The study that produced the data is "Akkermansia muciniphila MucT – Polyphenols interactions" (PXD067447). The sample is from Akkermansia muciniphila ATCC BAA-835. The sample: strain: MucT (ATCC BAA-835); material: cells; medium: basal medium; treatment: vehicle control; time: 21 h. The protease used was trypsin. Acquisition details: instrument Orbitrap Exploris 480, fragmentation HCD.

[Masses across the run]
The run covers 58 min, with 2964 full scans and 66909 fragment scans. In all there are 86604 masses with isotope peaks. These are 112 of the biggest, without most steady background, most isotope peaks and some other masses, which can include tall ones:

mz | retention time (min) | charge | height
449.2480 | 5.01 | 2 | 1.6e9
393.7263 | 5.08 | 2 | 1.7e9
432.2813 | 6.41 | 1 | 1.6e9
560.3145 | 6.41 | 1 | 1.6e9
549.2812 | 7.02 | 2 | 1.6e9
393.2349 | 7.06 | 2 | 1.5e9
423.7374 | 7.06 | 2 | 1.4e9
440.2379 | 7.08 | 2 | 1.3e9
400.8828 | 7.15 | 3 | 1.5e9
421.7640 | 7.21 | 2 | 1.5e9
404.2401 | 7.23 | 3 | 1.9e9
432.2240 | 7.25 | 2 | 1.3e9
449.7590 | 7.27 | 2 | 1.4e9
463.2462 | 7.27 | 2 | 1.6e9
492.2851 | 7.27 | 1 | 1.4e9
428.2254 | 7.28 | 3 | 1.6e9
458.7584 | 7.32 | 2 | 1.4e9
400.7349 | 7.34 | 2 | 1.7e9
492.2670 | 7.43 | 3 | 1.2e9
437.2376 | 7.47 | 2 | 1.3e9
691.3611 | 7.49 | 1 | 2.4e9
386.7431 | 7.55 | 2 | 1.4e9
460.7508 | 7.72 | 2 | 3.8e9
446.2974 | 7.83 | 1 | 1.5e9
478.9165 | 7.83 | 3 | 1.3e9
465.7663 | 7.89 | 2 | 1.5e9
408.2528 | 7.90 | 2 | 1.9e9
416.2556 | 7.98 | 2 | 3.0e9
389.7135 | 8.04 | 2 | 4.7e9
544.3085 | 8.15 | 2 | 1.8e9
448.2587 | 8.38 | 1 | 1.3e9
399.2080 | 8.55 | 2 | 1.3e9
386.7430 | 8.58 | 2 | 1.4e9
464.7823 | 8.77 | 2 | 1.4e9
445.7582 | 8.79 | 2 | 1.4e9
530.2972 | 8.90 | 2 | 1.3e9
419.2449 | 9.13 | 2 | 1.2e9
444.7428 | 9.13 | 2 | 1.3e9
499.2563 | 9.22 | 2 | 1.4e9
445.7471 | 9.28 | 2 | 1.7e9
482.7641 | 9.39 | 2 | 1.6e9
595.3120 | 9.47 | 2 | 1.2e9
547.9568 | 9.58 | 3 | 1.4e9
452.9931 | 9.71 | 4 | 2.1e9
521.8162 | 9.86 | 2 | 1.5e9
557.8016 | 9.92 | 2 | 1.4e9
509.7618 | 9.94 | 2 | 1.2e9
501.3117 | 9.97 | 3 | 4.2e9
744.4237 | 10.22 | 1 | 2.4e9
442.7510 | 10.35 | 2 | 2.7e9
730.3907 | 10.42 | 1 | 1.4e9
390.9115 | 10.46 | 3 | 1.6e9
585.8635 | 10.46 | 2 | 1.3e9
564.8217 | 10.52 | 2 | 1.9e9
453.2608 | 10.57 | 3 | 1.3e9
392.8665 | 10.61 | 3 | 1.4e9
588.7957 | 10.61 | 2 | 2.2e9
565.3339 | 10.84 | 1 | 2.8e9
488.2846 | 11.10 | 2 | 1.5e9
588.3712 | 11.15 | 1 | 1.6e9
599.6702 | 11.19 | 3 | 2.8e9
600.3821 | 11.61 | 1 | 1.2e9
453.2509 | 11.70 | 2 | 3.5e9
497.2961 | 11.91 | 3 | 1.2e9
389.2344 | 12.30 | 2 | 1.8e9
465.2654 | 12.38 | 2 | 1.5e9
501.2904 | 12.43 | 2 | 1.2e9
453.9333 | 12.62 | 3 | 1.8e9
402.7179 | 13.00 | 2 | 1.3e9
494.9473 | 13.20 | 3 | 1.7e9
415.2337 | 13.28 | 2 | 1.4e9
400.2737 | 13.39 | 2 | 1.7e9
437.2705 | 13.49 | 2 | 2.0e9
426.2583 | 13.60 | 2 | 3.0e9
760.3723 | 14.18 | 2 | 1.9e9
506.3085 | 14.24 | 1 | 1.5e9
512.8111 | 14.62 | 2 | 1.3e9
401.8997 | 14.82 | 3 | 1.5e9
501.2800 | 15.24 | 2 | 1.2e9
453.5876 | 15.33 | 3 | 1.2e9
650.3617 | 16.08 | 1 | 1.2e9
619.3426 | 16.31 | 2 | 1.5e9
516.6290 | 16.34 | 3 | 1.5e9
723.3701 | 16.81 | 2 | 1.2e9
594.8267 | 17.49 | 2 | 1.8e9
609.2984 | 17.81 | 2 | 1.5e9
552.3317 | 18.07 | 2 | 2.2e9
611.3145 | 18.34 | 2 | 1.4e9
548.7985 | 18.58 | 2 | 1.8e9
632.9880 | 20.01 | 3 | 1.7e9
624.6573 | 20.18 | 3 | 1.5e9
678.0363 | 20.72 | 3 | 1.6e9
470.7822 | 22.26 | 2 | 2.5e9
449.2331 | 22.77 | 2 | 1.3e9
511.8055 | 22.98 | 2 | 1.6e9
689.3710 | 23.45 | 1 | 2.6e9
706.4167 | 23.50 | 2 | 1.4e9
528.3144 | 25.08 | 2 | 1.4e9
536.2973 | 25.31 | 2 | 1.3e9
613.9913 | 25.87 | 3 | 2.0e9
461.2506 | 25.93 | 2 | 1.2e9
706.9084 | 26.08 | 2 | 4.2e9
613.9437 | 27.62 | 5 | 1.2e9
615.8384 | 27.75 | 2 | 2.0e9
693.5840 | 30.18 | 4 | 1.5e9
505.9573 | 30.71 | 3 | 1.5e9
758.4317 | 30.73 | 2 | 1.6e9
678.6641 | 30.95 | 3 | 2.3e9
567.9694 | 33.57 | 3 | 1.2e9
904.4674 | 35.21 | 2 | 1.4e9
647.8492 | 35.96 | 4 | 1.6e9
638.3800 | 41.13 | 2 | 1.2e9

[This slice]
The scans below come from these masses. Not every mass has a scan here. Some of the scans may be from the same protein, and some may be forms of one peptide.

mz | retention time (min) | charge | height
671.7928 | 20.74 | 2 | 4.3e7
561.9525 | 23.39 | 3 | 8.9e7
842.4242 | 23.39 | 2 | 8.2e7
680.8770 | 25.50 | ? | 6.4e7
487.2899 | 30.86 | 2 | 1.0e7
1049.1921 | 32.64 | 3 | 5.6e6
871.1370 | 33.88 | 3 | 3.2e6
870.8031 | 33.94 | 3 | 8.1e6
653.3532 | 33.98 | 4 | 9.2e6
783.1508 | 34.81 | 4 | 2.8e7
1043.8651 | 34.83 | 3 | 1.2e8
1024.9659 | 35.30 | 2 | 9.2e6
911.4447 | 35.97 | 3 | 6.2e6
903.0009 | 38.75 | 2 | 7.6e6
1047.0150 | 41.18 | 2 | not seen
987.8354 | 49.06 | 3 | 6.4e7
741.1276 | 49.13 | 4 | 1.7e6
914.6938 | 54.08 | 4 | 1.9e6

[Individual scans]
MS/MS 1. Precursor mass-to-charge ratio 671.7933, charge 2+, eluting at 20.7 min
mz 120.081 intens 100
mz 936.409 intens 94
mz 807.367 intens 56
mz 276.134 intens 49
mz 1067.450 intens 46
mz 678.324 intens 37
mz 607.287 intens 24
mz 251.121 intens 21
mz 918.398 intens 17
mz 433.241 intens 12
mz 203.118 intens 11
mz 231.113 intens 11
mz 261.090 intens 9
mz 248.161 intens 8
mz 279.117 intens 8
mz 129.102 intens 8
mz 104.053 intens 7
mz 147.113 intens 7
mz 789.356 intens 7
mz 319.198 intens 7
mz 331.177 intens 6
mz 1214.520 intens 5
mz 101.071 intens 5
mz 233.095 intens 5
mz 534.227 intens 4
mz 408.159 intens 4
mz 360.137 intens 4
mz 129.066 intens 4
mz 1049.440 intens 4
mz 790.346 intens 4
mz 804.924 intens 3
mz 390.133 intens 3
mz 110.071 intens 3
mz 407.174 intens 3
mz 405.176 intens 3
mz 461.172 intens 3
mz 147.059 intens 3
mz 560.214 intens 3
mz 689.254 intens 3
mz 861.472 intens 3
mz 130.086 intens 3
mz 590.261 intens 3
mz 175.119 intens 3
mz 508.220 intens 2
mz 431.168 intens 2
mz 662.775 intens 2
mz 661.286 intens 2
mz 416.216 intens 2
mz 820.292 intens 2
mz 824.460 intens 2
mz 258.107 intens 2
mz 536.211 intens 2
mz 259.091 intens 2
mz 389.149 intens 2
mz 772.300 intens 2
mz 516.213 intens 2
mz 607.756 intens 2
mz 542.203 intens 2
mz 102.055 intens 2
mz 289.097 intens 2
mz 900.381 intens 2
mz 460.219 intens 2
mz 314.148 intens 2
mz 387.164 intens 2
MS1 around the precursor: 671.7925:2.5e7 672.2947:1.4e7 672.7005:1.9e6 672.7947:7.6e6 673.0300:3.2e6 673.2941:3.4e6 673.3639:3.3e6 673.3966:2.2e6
Assignments: 101.071 is a2, 102.055 is E immonium, 104.053 is M immonium, 120.081 is F immonium, 129.066 is b2, 129.102 is y1-H2O, 130.086 is y1-NH3, 147.113 is y1, 233.095 is int ME-CO, 248.161 is y2, 251.121 is int FM-CO, 259.091 is int EE, 261.090 is int ME, 276.134 is b3, 279.117 is int FM, 289.097 is int C(+71.04)N, 319.198 is y3, 390.133 is int MEE, 407.174 is b4, 408.159 is int FME, 416.216 is y4-NH3, 431.168 is int AC(+71.04)NA, 433.241 is y4, 461.172 is int MEEA, 534.227 is y9^2, 590.261 is y5-NH3, 607.287 is y5, 678.324 is y6, 789.356 is y7-H2O, 790.346 is y7-NH3, 807.367 is y7, 918.398 is y8-H2O, 936.409 is y8, 1049.440 is y9-H2O, 1067.450 is y9, 1214.520 is y10
Sequences that fit:
* GAFMEEAC(+71.04)NATK, probability 90%

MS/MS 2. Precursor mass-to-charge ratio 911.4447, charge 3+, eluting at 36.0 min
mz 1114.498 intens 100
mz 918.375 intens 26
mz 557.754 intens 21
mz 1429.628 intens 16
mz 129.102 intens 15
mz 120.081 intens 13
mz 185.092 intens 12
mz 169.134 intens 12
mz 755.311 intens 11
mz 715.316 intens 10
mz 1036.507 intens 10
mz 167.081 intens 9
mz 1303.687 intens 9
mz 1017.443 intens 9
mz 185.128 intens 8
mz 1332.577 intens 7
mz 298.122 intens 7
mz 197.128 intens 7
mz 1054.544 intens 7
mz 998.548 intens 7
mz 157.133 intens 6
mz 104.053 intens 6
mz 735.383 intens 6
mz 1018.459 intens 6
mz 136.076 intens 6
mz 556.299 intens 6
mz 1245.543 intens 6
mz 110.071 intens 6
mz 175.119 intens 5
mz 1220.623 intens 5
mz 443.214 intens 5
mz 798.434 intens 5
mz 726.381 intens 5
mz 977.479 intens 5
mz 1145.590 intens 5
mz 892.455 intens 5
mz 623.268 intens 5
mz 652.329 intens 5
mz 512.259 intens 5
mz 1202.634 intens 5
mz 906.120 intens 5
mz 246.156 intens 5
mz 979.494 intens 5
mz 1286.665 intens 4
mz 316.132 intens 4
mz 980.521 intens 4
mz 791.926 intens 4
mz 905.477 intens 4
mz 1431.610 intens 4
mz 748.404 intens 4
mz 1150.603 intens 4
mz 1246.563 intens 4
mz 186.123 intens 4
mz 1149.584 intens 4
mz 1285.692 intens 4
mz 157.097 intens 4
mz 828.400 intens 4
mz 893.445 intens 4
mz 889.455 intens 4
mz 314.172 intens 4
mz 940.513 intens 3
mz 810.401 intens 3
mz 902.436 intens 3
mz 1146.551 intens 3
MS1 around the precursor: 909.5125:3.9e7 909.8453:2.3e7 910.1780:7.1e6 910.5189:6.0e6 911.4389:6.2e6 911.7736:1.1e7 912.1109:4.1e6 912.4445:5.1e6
Assignments: 104.053 is M immonium, 120.081 is F immonium, 136.076 is Y immonium, 157.097 is int PS-CO, 157.133 is a2, 167.081 is int PS-H2O, 169.134 is int PV-CO, 175.119 is y1, 185.092 is int PS, 185.128 is b2, 197.128 is int PV, 246.156 is y2, 298.122 is int PSM-H2O, 314.172 is b3, 316.132 is int PSM, 443.214 is b4, 556.299 is b5, 557.754 is y9^2, 623.268 is y10^2, 715.316 is y12^2, 735.383 is b14-H2O^2, 755.311 is y6, 798.434 is b7, 918.375 is y7, 998.548 is b9, 1017.443 is y8, 1114.498 is y9, 1202.634 is b11, 1245.543 is y10, 1285.692 is b12-H2O, 1286.665 is b12-NH3, 1303.687 is b12, 1332.577 is y11, 1429.628 is y12
Sequences that fit:
* LAEELKNISFGTPSMPVYCNYEAR, probability 99%

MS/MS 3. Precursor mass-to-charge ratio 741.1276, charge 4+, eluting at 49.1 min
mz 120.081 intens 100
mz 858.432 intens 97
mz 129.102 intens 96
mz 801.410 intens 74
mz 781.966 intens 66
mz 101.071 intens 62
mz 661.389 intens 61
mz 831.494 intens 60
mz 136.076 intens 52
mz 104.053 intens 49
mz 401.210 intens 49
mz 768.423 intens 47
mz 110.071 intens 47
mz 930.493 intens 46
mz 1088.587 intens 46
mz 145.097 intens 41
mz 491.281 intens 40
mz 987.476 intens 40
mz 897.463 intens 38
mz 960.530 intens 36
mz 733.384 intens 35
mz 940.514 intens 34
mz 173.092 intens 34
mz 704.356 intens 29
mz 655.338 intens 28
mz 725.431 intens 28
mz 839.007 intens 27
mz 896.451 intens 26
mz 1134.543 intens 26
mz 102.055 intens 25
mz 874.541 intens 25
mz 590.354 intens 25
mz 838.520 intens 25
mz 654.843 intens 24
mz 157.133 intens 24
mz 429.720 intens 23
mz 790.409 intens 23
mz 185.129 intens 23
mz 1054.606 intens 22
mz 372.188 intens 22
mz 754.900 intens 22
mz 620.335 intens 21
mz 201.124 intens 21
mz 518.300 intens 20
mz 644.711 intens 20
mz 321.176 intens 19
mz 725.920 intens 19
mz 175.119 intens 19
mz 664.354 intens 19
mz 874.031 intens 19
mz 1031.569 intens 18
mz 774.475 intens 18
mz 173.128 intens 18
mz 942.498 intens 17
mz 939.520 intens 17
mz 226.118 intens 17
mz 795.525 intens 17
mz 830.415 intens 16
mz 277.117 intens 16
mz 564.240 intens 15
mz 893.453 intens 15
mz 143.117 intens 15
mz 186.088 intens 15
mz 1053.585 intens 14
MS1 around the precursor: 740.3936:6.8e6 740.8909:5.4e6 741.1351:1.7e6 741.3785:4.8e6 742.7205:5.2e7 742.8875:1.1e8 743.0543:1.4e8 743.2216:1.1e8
Assignments: 101.071 is Q immonium, 102.055 is E immonium, 104.053 is M immonium, 120.081 is F immonium, 157.133 is a2, 175.119 is y1, 185.129 is b2, 401.210 is y7^2, 429.720 is y8^2, 620.335 is b12^2, 654.843 is b13-H2O^2, 655.338 is b13-NH3^2, 704.356 is y6, 754.900 is b15-H2O^2, 801.410 is y7, 858.432 is y8, 940.514 is b9, 987.476 is y9, 1134.543 is y10
Sequences that fit:
* ALIEQADKALGESLSAVMFEGPGEELTR, probability 90%

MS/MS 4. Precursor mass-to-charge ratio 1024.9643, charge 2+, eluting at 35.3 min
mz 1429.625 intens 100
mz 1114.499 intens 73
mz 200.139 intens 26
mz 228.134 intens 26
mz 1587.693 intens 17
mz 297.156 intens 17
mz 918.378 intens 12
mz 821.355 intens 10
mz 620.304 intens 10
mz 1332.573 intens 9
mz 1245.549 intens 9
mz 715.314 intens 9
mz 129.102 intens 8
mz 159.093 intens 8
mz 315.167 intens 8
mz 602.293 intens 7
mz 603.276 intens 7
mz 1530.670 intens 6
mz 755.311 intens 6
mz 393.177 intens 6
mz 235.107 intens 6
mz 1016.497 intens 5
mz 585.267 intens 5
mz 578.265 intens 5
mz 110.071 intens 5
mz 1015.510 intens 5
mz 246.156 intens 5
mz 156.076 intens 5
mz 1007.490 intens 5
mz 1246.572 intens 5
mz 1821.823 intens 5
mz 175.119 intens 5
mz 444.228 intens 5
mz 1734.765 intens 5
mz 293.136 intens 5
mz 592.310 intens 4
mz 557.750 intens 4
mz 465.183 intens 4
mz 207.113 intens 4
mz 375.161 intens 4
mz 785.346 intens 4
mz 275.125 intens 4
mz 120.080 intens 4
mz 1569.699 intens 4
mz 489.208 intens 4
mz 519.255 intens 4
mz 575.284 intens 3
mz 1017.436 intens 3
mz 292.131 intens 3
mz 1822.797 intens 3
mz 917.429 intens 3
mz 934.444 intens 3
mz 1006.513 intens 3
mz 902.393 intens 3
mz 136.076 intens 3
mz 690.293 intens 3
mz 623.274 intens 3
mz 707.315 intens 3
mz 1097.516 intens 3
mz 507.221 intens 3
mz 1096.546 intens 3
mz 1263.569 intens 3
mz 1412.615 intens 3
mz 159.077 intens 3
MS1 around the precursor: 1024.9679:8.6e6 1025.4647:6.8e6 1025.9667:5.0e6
Relative to scan 2, this peptide measures about 683.40 Da lighter. Shared peaks include scan 2's y8, y9, y9^2, y10, y10^2, y11, y12 and y12^2. Shifted by that mass: scan 2's b12 to 620.304 (b6 here).
Assignments: 120.080 is F immonium, 136.076 is Y immonium, 159.077 is int GT, 175.119 is y1, 200.139 is a2, 207.113 is int SF-CO, 228.134 is b2, 235.107 is int SF, 246.156 is y2, 292.131 is int SFG, 297.156 is b3-H2O, 315.167 is b3, 393.177 is int SFGT, 444.228 is b4-H2O, 519.255 is b5, 557.750 is y9^2, 592.310 is a6, 602.293 is b6-H2O, 603.276 is b6-NH3, 620.304 is b6, 623.274 is y10^2, 715.314 is y12^2, 755.311 is y6, 785.346 is y14-H2O^2, 902.393 is y16-H2O^2, 918.378 is y7, 1017.436 is y8, 1114.499 is y9, 1245.549 is y10, 1332.573 is y11, 1429.625 is y12, 1530.670 is y13, 1587.693 is y14, 1734.765 is y15
Sequences that fit:
* NISFGTPSMPVYCNYEAR, probability 99%

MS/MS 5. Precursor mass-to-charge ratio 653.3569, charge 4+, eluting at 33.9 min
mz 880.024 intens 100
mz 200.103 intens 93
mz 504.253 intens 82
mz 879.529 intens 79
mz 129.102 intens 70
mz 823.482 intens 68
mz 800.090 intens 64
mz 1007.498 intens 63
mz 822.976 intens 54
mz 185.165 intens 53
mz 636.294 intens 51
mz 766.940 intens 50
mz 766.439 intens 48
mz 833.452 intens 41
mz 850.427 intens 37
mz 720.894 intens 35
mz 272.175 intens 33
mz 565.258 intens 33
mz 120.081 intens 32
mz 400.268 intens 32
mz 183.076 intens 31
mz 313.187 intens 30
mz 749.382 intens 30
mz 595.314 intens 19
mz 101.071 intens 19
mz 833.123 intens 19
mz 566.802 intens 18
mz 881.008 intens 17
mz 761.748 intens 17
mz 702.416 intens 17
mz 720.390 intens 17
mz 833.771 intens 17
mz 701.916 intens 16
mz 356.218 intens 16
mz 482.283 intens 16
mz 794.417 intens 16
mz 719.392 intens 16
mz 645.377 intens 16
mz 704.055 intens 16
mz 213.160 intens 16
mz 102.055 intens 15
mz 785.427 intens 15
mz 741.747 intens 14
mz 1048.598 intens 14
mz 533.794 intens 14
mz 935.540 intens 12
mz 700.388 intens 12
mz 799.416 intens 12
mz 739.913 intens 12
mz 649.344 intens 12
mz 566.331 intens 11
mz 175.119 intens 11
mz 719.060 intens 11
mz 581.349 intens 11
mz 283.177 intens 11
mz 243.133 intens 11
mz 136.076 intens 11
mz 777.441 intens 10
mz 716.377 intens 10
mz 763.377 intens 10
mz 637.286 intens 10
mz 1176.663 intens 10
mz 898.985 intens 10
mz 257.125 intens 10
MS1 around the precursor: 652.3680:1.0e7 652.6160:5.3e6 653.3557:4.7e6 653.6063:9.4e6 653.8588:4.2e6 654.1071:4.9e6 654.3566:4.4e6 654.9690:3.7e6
Assignments: 101.071 is Q immonium, 102.055 is E immonium, 120.081 is F immonium, 175.119 is y1, 185.165 is a2, 213.160 is b2, 283.177 is int PGK, 356.218 is int IEL, 533.794 is b9^2, 565.258 is y5, 566.802 is y11^2, 595.314 is y12^2, 636.294 is y6, 716.377 is y14^2, 719.060 is y20^3, 719.392 is y20^3+i, 739.913 is b13^2, 749.382 is y7, 761.748 is y21^3, 800.090 is y22^3, 850.427 is y8
Sequences that fit:
* LVDQGHRLFIELGPGKTLAGMMAR, probability 99%
Likely interfering peptide: AQLIELIQSKLGADTTKK/3 at m/z 653.05, with 200.103 is b2, 313.187 is b3, 720.390 is y7, 1048.598 is y10, 1176.663 is y11

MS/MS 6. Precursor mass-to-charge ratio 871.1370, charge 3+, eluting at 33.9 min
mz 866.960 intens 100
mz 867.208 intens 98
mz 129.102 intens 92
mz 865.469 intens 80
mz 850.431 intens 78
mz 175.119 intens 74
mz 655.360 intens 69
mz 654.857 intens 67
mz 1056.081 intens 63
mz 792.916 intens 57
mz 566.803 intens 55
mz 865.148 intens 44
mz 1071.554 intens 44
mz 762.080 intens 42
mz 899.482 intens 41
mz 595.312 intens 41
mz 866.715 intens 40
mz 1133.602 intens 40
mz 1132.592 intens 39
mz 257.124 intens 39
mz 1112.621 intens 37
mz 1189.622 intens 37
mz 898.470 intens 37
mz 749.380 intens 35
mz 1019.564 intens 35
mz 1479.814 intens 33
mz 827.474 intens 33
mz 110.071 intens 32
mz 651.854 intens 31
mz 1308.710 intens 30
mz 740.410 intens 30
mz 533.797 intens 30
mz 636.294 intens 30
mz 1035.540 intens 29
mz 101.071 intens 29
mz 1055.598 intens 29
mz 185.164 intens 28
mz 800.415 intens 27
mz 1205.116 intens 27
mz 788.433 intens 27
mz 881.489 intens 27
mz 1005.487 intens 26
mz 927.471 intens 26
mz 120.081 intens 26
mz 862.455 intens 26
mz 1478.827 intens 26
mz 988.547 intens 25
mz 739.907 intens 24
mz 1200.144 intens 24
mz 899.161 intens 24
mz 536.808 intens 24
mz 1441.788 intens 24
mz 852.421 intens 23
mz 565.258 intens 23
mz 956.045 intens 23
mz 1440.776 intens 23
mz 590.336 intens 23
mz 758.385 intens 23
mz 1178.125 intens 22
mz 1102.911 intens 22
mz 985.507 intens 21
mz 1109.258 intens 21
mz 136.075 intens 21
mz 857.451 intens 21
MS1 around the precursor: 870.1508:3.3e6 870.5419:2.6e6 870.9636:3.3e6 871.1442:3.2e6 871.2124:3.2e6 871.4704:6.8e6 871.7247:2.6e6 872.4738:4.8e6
Assignments: 101.071 is Q immonium, 110.071 is H immonium, 120.081 is F immonium, 175.119 is y1, 185.164 is a2, 533.797 is b9^2, 565.258 is y5, 566.803 is y11^2, 590.336 is b10^2, 595.312 is y12^2, 636.294 is y6, 651.854 is y13^2, 654.857 is b11^2, 655.360 is b11^2+i, 739.907 is b13^2, 740.410 is b13^2+i, 749.380 is y7, 788.433 is b14^2, 850.431 is y8, 1035.540 is y10, 1132.592 is y11, 1133.602 is y21-NH3^2, 1189.622 is y12, 1308.710 is b11, 1478.827 is b13
Sequences that fit:
* LVDQGHRLFIELGPGKTLAGMMAR as its M+1 isotope, probability 40%
* none of these, probability 60%

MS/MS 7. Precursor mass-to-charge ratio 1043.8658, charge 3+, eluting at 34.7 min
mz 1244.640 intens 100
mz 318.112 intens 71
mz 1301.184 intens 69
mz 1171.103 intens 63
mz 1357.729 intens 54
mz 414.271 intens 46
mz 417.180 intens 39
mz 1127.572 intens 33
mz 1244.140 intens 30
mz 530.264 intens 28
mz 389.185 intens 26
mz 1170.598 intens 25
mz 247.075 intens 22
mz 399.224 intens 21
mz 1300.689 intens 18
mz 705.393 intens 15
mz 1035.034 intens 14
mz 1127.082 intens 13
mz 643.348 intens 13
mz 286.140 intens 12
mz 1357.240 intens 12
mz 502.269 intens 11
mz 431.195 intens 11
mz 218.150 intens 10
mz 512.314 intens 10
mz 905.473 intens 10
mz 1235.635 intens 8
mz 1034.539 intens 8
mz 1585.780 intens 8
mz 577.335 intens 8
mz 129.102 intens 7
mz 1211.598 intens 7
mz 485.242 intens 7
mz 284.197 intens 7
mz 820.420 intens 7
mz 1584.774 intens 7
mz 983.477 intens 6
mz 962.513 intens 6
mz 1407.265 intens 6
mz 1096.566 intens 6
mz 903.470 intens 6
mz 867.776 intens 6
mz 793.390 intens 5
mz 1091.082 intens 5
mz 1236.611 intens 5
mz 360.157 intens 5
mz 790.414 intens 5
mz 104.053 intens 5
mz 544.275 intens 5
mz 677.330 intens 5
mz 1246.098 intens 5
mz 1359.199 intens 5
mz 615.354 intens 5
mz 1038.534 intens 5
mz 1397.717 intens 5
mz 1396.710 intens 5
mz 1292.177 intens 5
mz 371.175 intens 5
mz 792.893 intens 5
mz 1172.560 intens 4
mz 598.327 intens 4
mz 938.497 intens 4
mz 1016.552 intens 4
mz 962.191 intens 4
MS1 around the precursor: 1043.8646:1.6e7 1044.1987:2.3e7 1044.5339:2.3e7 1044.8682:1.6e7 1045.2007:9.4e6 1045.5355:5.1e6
Assignments: 104.053 is M immonium, 129.102 is y1-H2O, 218.150 is y2, 247.075 is b2, 284.197 is int AVL, 286.140 is int DAV, 318.112 is b3, 389.185 is a4, 399.224 is int DAVL, 414.271 is y4, 417.180 is b4, 502.269 is a5, 530.264 is b5, 577.335 is y5, 615.354 is a6, 643.348 is b6, 705.393 is y6, 790.414 is b7, 792.893 is y14^2, 793.390 is y14^2+i, 820.420 is y7, 983.477 is y8, 1034.539 is y19^2, 1035.034 is y19^2+i, 1096.566 is y9, 1211.598 is y10, 1396.710 is y12, 1397.717 is y12+i, 1584.774 is y14, 1585.780 is y14+i
Sequences that fit:
* MDAVLLFSGQGAQKVGMGKDLYDQYPVAK, probability 99%

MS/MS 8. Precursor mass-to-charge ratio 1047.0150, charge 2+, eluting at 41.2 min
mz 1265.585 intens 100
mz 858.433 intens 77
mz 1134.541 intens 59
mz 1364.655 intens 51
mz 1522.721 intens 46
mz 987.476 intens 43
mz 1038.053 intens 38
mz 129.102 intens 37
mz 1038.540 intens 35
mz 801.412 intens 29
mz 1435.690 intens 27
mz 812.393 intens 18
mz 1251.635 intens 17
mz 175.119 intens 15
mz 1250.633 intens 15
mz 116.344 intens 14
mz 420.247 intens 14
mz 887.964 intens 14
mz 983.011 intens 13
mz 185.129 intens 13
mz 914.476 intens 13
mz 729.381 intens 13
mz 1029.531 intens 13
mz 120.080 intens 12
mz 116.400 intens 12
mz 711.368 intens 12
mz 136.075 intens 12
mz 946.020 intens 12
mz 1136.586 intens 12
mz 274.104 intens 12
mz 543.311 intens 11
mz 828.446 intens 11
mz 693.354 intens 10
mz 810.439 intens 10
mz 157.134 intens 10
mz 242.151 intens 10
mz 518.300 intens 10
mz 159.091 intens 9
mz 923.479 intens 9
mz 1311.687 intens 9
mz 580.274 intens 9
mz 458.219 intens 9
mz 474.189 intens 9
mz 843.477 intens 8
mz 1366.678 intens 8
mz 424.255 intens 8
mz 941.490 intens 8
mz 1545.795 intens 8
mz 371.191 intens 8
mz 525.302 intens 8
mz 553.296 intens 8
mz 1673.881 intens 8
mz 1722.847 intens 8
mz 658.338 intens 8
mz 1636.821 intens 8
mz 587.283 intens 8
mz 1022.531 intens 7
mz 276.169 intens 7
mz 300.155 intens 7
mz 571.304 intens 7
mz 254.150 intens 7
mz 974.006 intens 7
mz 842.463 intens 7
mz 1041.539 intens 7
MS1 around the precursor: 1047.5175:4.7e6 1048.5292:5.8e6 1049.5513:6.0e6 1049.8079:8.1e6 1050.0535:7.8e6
Compared with scan 3, the neutral mass is about 868.47 Da lighter. Shared peaks include scan 3's b2, y1, y7, y8, y9 and y10.
Assignments: 120.080 is F immonium, 157.134 is a2, 175.119 is y1, 185.129 is b2, 242.151 is b3, 274.104 is int GES, 276.169 is y2, 300.155 is int LGE, 371.191 is b4, 458.219 is b5, 518.300 is y4, 543.311 is a6, 553.296 is b6-H2O, 571.304 is b6, 658.338 is b7, 711.368 is b8-H2O, 729.381 is b8, 801.412 is y7, 810.439 is b9-H2O, 828.446 is b9, 858.433 is y8, 987.476 is y9, 1134.541 is y10, 1265.585 is y11, 1364.655 is y12, 1435.690 is y13, 1522.721 is y14, 1722.847 is y16
Sequences that fit:
* ALGESLSAVMFEGPGEELTR, probability 99%

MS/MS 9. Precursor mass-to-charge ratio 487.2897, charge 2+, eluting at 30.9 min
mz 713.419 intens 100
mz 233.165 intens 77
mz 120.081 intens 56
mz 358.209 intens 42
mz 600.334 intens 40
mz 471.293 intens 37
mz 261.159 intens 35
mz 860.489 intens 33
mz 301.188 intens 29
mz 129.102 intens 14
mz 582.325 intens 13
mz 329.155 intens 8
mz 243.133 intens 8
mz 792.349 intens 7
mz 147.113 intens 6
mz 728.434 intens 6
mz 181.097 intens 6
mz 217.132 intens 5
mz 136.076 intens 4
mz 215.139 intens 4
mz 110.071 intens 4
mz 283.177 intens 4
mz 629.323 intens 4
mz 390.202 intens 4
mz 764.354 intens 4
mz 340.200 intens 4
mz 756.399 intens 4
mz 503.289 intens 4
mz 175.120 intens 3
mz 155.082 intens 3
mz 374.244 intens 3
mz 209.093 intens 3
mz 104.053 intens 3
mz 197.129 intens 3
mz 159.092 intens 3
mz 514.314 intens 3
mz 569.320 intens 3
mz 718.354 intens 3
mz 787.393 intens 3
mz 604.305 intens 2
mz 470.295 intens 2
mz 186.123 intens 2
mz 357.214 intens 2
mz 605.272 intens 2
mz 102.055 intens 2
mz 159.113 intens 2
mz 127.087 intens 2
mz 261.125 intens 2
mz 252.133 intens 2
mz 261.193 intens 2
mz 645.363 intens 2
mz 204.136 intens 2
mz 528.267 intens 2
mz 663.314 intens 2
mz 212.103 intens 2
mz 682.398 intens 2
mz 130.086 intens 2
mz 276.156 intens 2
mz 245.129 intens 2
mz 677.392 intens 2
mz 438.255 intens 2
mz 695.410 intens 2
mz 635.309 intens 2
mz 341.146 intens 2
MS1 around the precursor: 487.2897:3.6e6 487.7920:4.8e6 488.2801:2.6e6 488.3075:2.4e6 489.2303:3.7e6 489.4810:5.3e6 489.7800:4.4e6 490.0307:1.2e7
Assignments: 102.055 is E immonium, 120.081 is F immonium, 127.087 is int GP-CO, 129.102 is y1-H2O, 130.086 is y1-NH3, 147.113 is y1, 155.082 is int GP, 186.123 is y2-H2O, 204.136 is y2, 212.103 is int GPG, 215.139 is int IE-CO, 233.165 is a2, 243.133 is int IE, 261.159 is b2, 283.177 is y3-H2O, 301.188 is y3, 340.200 is y4-H2O, 357.214 is y7^2, 358.209 is y4, 374.244 is b3, 390.202 is int FIE, 471.293 is y5, 503.289 is b4, 582.325 is y6-H2O, 600.334 is y6, 695.410 is y7-H2O, 713.419 is y7, 860.489 is y8
Sequences that fit:
* LFIELGPGK, probability 99%

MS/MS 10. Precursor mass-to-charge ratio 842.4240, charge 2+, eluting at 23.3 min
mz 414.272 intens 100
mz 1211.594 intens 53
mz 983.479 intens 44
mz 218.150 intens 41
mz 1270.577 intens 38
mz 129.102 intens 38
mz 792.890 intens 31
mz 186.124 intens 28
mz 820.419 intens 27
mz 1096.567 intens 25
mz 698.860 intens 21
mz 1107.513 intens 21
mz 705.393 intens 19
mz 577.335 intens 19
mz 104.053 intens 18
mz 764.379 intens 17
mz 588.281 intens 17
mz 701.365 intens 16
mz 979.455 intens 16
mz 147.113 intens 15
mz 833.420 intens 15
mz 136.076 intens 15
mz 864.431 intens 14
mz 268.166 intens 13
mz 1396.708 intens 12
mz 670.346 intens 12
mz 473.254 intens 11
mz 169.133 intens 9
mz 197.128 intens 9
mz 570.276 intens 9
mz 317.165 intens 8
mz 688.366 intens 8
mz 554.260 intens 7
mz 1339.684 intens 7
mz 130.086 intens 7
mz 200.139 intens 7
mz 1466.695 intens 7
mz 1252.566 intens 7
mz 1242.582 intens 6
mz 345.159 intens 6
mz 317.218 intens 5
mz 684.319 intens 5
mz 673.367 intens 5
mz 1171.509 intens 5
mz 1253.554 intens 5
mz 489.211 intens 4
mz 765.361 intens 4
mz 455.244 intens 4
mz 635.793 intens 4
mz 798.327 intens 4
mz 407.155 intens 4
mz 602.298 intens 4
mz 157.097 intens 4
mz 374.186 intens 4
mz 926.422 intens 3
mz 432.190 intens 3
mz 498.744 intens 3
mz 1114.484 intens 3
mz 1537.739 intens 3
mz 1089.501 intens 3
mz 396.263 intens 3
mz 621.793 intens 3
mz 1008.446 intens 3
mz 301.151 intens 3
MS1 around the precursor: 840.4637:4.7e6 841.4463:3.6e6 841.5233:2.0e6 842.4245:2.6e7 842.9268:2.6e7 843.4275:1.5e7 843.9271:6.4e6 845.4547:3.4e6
Against scan 7, this peptide measures about 1445.74 Da lighter. Recurring here: scan 7's y5, y6, y7, y8, y9, y10, y12 and y14^2.
Assignments: 104.053 is M immonium, 129.102 is a2, 130.086 is y1-NH3, 136.076 is Y immonium, 147.113 is y1, 157.097 is b2, 169.133 is int PV-CO, 186.124 is int GK, 197.128 is int PV, 200.139 is y2-H2O, 218.150 is y2, 268.166 is int PVA, 301.151 is int GKD, 317.165 is a4, 317.218 is y3, 345.159 is b4, 374.186 is int GMGK, 396.263 is y4-H2O, 407.155 is int YDQ, 414.272 is y4, 432.190 is int MGKD, 455.244 is b5-H2O, 473.254 is b5, 554.260 is b10^2, 577.335 is y5, 588.281 is b6, 635.793 is b11^2, 670.346 is y11^2, 673.367 is a7, 684.319 is b12^2, 688.366 is y6-NH3, 698.860 is y12^2, 701.365 is b7, 705.393 is y6, 764.379 is y13^2, 792.890 is y14^2, 820.419 is y7, 833.420 is precursor-H2O^2, 864.431 is b8, 979.455 is b9, 983.479 is y8, 1089.501 is b10-H2O, 1096.567 is y9, 1107.513 is b10, 1211.594 is y10, 1242.582 is a11, 1252.566 is b11-H2O, 1253.554 is b11-NH3, 1270.577 is b11, 1339.684 is y11, 1396.708 is y12, 1466.695 is b13, 1537.739 is b14
Sequences that fit:
* VGMGKDLYDQYPVAK, probability 99%

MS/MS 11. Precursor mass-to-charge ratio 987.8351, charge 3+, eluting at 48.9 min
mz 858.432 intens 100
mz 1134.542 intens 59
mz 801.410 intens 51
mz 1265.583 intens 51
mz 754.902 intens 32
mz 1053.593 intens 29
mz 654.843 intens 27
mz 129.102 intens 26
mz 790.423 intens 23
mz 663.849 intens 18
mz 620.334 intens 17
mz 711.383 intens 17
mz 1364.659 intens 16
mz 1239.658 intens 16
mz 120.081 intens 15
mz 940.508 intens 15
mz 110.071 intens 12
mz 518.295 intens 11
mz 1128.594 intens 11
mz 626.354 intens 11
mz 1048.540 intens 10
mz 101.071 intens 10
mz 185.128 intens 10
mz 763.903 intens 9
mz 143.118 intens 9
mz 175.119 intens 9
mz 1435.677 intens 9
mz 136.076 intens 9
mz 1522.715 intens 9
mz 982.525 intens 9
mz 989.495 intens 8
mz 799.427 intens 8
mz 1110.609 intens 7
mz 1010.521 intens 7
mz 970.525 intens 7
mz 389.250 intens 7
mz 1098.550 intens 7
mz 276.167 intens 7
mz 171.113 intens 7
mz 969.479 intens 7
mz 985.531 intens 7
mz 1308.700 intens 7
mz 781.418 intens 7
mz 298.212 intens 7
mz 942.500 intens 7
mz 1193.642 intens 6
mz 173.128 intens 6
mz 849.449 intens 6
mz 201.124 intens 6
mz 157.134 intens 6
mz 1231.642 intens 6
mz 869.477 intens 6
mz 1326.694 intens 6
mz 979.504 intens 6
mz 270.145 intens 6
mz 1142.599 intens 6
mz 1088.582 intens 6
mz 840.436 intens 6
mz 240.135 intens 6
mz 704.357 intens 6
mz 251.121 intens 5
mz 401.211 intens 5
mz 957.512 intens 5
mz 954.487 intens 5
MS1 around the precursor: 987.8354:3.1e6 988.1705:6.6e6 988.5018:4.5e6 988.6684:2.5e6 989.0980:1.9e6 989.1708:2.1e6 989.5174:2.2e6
Same neutral mass as scan 3, in a different charge state and at about the same time. The peaks in common include scan 3's b9, b12^2, y1, y6, y7, y7^2, y8 and y10.
Assignments: 101.071 is Q immonium, 120.081 is F immonium, 143.118 is int LG-CO, 157.134 is a2, 171.113 is int LG, 173.128 is int SL-CO, 175.119 is y1, 185.128 is b2, 201.124 is int SL, 276.167 is y2, 298.212 is b3, 389.250 is y3, 401.211 is y7^2, 518.295 is y4, 620.334 is b12^2, 626.354 is b6, 654.843 is b13-H2O^2, 663.849 is b13^2, 704.357 is y6, 711.383 is b14-H2O^2, 754.902 is b15-H2O^2, 763.903 is b15^2, 790.423 is b16-H2O^2, 799.427 is b16^2, 801.410 is y7, 858.432 is y8, 869.477 is b8, 940.508 is b9, 979.504 is b19-NH3^2, 1053.593 is b10, 1110.609 is b11, 1134.542 is y10, 1239.658 is b12, 1265.583 is y11, 1326.694 is b13, 1364.659 is y12, 1435.677 is y13, 1522.715 is y14
Sequences that fit:
* ALIEQADKALGESLSAVMFEGPGEELTR, probability 99%

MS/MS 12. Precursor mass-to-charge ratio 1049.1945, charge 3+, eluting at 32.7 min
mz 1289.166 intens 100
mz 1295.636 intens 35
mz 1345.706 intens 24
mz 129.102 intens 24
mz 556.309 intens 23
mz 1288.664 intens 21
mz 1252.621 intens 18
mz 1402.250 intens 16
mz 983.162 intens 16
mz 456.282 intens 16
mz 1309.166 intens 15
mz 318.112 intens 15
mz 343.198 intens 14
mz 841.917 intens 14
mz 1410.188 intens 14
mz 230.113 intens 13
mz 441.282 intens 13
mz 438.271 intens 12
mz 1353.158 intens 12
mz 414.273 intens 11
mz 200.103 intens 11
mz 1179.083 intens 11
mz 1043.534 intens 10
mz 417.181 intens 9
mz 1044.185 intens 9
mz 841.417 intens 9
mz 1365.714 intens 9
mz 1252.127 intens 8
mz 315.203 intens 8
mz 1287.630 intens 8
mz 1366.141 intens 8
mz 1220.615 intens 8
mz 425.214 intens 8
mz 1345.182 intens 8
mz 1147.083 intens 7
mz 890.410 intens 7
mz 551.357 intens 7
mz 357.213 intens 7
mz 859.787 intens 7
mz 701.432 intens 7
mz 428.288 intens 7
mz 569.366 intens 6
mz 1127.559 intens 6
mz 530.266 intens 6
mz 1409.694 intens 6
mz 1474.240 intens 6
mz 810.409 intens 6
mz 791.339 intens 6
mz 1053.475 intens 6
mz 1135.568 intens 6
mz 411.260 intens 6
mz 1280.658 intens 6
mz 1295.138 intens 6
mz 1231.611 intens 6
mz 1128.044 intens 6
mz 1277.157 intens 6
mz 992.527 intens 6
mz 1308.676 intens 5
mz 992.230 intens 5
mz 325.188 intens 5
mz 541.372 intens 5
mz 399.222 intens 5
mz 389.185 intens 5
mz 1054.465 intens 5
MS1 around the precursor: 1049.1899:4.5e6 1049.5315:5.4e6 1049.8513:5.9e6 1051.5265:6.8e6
Compared with scan 7, the neutral mass is about 15.99 Da heavier. The peaks in common include that scan's b3, b4, b5 and y4.
Assignments: 129.102 is y1-H2O, 318.112 is b3, 389.185 is a4, 414.273 is y4, 417.181 is b4, 530.266 is b5, 841.417 is y15-H2O^2, 841.917 is y15-NH3^2, 1043.534 is precursor-NH3^3, 1252.127 is y23^2, 1252.621 is y23^2+i, 1308.676 is y24^2, 1309.166 is y24^2+i
Sequences that fit:
* MDAVLLFSGQGAQKVGM(+15.99)GKDLYDQYPVAK, probability 60%
* none of these, probability 40%

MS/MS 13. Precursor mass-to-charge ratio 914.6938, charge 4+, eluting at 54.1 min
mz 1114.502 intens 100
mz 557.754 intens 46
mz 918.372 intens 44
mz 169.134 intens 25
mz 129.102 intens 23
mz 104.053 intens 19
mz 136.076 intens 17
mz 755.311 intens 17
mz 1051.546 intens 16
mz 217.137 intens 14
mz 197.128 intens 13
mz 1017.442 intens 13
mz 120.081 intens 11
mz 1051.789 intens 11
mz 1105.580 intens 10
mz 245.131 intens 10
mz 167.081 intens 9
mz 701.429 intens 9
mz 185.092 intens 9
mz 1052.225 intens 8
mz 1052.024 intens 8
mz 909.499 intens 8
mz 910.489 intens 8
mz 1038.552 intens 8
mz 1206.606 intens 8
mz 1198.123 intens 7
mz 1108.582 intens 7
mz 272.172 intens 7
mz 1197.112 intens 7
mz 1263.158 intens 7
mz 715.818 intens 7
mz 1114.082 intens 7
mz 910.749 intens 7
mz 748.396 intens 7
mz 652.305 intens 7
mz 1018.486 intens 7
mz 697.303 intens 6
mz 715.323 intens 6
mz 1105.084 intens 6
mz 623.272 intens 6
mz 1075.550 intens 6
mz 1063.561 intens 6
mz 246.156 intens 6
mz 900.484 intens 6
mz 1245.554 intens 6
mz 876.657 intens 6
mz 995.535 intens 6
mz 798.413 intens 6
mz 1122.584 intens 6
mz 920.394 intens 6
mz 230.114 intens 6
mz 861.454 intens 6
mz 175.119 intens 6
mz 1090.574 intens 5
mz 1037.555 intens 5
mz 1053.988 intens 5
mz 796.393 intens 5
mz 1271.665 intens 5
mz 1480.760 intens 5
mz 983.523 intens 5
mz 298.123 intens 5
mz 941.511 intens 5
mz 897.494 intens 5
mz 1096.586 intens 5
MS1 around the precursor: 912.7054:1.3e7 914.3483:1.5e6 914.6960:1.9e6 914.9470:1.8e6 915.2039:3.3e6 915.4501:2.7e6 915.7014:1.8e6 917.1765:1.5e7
Compared with scan 2, this peptide measures about 923.43 Da heavier. Recurring here: that scan's y6, y7, y8, y9, y9^2, y10, y10^2 and y12^2. Shifted by that mass: scan 2's b2 to 1108.582 (b10 here).
Assignments: 104.053 is M immonium, 120.081 is F immonium, 136.076 is Y immonium, 167.081 is int PS-H2O, 169.134 is int PV-CO, 175.119 is y1, 185.092 is int PS, 197.128 is int PV, 217.137 is a2, 245.131 is b2, 246.156 is y2, 557.754 is y9^2, 623.272 is y10^2, 652.305 is y5, 697.303 is b6, 715.323 is y12^2, 755.311 is y6, 861.454 is b15^2, 918.372 is y7, 1017.442 is y8, 1037.555 is b9, 1063.561 is b19^2, 1090.574 is b10-H2O, 1105.084 is b20-H2O^2, 1105.580 is b20-NH3^2, 1108.582 is b10, 1114.082 is b20^2, 1114.502 is y9, 1197.112 is b22-H2O^2, 1245.554 is y10, 1271.665 is b23^2
Sequences that fit:
* LMYSAMVKLAEELKNISFGTPSMPVYCNYEAR, probability 90%

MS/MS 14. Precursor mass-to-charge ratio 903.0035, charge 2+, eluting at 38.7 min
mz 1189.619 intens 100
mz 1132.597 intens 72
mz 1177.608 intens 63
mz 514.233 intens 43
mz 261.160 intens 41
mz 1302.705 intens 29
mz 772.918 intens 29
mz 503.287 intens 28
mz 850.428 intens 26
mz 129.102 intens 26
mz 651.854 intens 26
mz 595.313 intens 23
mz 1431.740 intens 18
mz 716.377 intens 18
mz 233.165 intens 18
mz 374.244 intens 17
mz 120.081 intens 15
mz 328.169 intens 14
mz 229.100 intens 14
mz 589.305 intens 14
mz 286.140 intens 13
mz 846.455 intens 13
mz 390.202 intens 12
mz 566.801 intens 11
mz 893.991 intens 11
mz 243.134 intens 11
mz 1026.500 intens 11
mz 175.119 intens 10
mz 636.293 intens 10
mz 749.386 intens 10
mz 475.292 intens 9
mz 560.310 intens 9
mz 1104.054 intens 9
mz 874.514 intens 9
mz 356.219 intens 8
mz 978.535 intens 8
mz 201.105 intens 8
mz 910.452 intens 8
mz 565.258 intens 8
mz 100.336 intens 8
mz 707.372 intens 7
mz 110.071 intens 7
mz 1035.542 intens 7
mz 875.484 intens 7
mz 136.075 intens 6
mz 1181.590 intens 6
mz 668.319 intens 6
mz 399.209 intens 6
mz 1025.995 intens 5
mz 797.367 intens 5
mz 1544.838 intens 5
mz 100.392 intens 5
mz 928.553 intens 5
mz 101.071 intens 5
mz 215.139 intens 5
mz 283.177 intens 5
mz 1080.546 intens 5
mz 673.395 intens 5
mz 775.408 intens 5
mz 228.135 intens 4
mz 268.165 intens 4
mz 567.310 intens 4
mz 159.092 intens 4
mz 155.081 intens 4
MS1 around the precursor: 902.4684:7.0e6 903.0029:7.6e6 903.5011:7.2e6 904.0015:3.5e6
Compared with scan 5, this peptide measures about 805.41 Da lighter. The peaks in common include that scan's y1, y5, y6, y7, y8, y11^2, y12^2 and y14^2.
Assignments: 120.081 is F immonium, 155.081 is int GP, 175.119 is y1, 215.139 is int TL, 233.165 is a2, 243.134 is int IE, 261.160 is b2, 268.165 is int LGP, 283.177 is int PGK, 356.219 is int IEL, 374.244 is b3, 390.202 is int FIE, 475.292 is a4, 503.287 is b4, 565.258 is y5, 566.801 is y11^2, 595.313 is y12^2, 636.293 is y6, 651.854 is y13^2, 673.395 is b6, 707.372 is y14-H2O^2, 716.377 is y14^2, 749.386 is y7, 772.918 is y15^2, 846.455 is y16^2, 850.428 is y8, 893.991 is precursor-H2O^2, 1035.542 is y10, 1132.597 is y11, 1189.619 is y12, 1302.705 is y13, 1431.740 is y14, 1544.838 is y15
Sequences that fit:
* LFIELGPGKTLAGMMAR, probability 90%

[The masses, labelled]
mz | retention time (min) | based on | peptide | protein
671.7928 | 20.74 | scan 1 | GAFMEEAC(+71.04)NATK | Malonyl CoA-acyl carrier protein transacylase (B2UL55)
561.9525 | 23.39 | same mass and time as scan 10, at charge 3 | VGMGKDLYDQYPVAK | Malonyl CoA-acyl carrier protein transacylase (B2UL55)
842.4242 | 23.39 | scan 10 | VGMGKDLYDQYPVAK | Malonyl CoA-acyl carrier protein transacylase (B2UL55)
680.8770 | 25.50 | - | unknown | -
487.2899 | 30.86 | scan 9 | LFIELGPGK | Malonyl CoA-acyl carrier protein transacylase (B2UL55)
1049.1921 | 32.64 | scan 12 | MDAVLLFSGQGAQKVGM(+15.99)GKDLYDQYPVAK (uncertain) | Malonyl CoA-acyl carrier protein transacylase (B2UL55), if the peptide is right
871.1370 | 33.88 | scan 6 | LVDQGHRLFIELGPGKTLAGMMAR as its M+1 isotope (only a guess) | Malonyl CoA-acyl carrier protein transacylase (B2UL55), if the peptide is right
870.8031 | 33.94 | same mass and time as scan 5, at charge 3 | LVDQGHRLFIELGPGKTLAGMMAR | Malonyl CoA-acyl carrier protein transacylase (B2UL55)
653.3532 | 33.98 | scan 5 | LVDQGHRLFIELGPGKTLAGMMAR | Malonyl CoA-acyl carrier protein transacylase (B2UL55)
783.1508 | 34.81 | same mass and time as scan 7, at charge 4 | MDAVLLFSGQGAQKVGMGKDLYDQYPVAK | Malonyl CoA-acyl carrier protein transacylase (B2UL55)
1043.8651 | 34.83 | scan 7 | MDAVLLFSGQGAQKVGMGKDLYDQYPVAK | Malonyl CoA-acyl carrier protein transacylase (B2UL55)
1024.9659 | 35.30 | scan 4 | NISFGTPSMPVYCNYEAR | Malonyl CoA-acyl carrier protein transacylase (B2UL55)
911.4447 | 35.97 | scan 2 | LAEELKNISFGTPSMPVYCNYEAR | Malonyl CoA-acyl carrier protein transacylase (B2UL55)
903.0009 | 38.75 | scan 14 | LFIELGPGKTLAGMMAR | Malonyl CoA-acyl carrier protein transacylase (B2UL55)
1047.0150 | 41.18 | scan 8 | ALGESLSAVMFEGPGEELTR | Malonyl CoA-acyl carrier protein transacylase (B2UL55)
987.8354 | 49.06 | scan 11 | ALIEQADKALGESLSAVMFEGPGEELTR | Malonyl CoA-acyl carrier protein transacylase (B2UL55)
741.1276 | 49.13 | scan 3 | ALIEQADKALGESLSAVMFEGPGEELTR | Malonyl CoA-acyl carrier protein transacylase (B2UL55)
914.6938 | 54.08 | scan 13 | LMYSAMVKLAEELKNISFGTPSMPVYCNYEAR | Malonyl CoA-acyl carrier protein transacylase (B2UL55)

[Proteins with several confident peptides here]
- Scans 1, 2, 3, 4, 5, 7, 8, 9, 10, 11, 13 and 14: 11 peptides of Malonyl CoA-acyl carrier protein transacylase (Amuc_1507, B2UL55). These scans cover residues 1-57, 118-129, 200-231 and 260-283 of its 308 residues. Scans 6 and 12 may belong here too.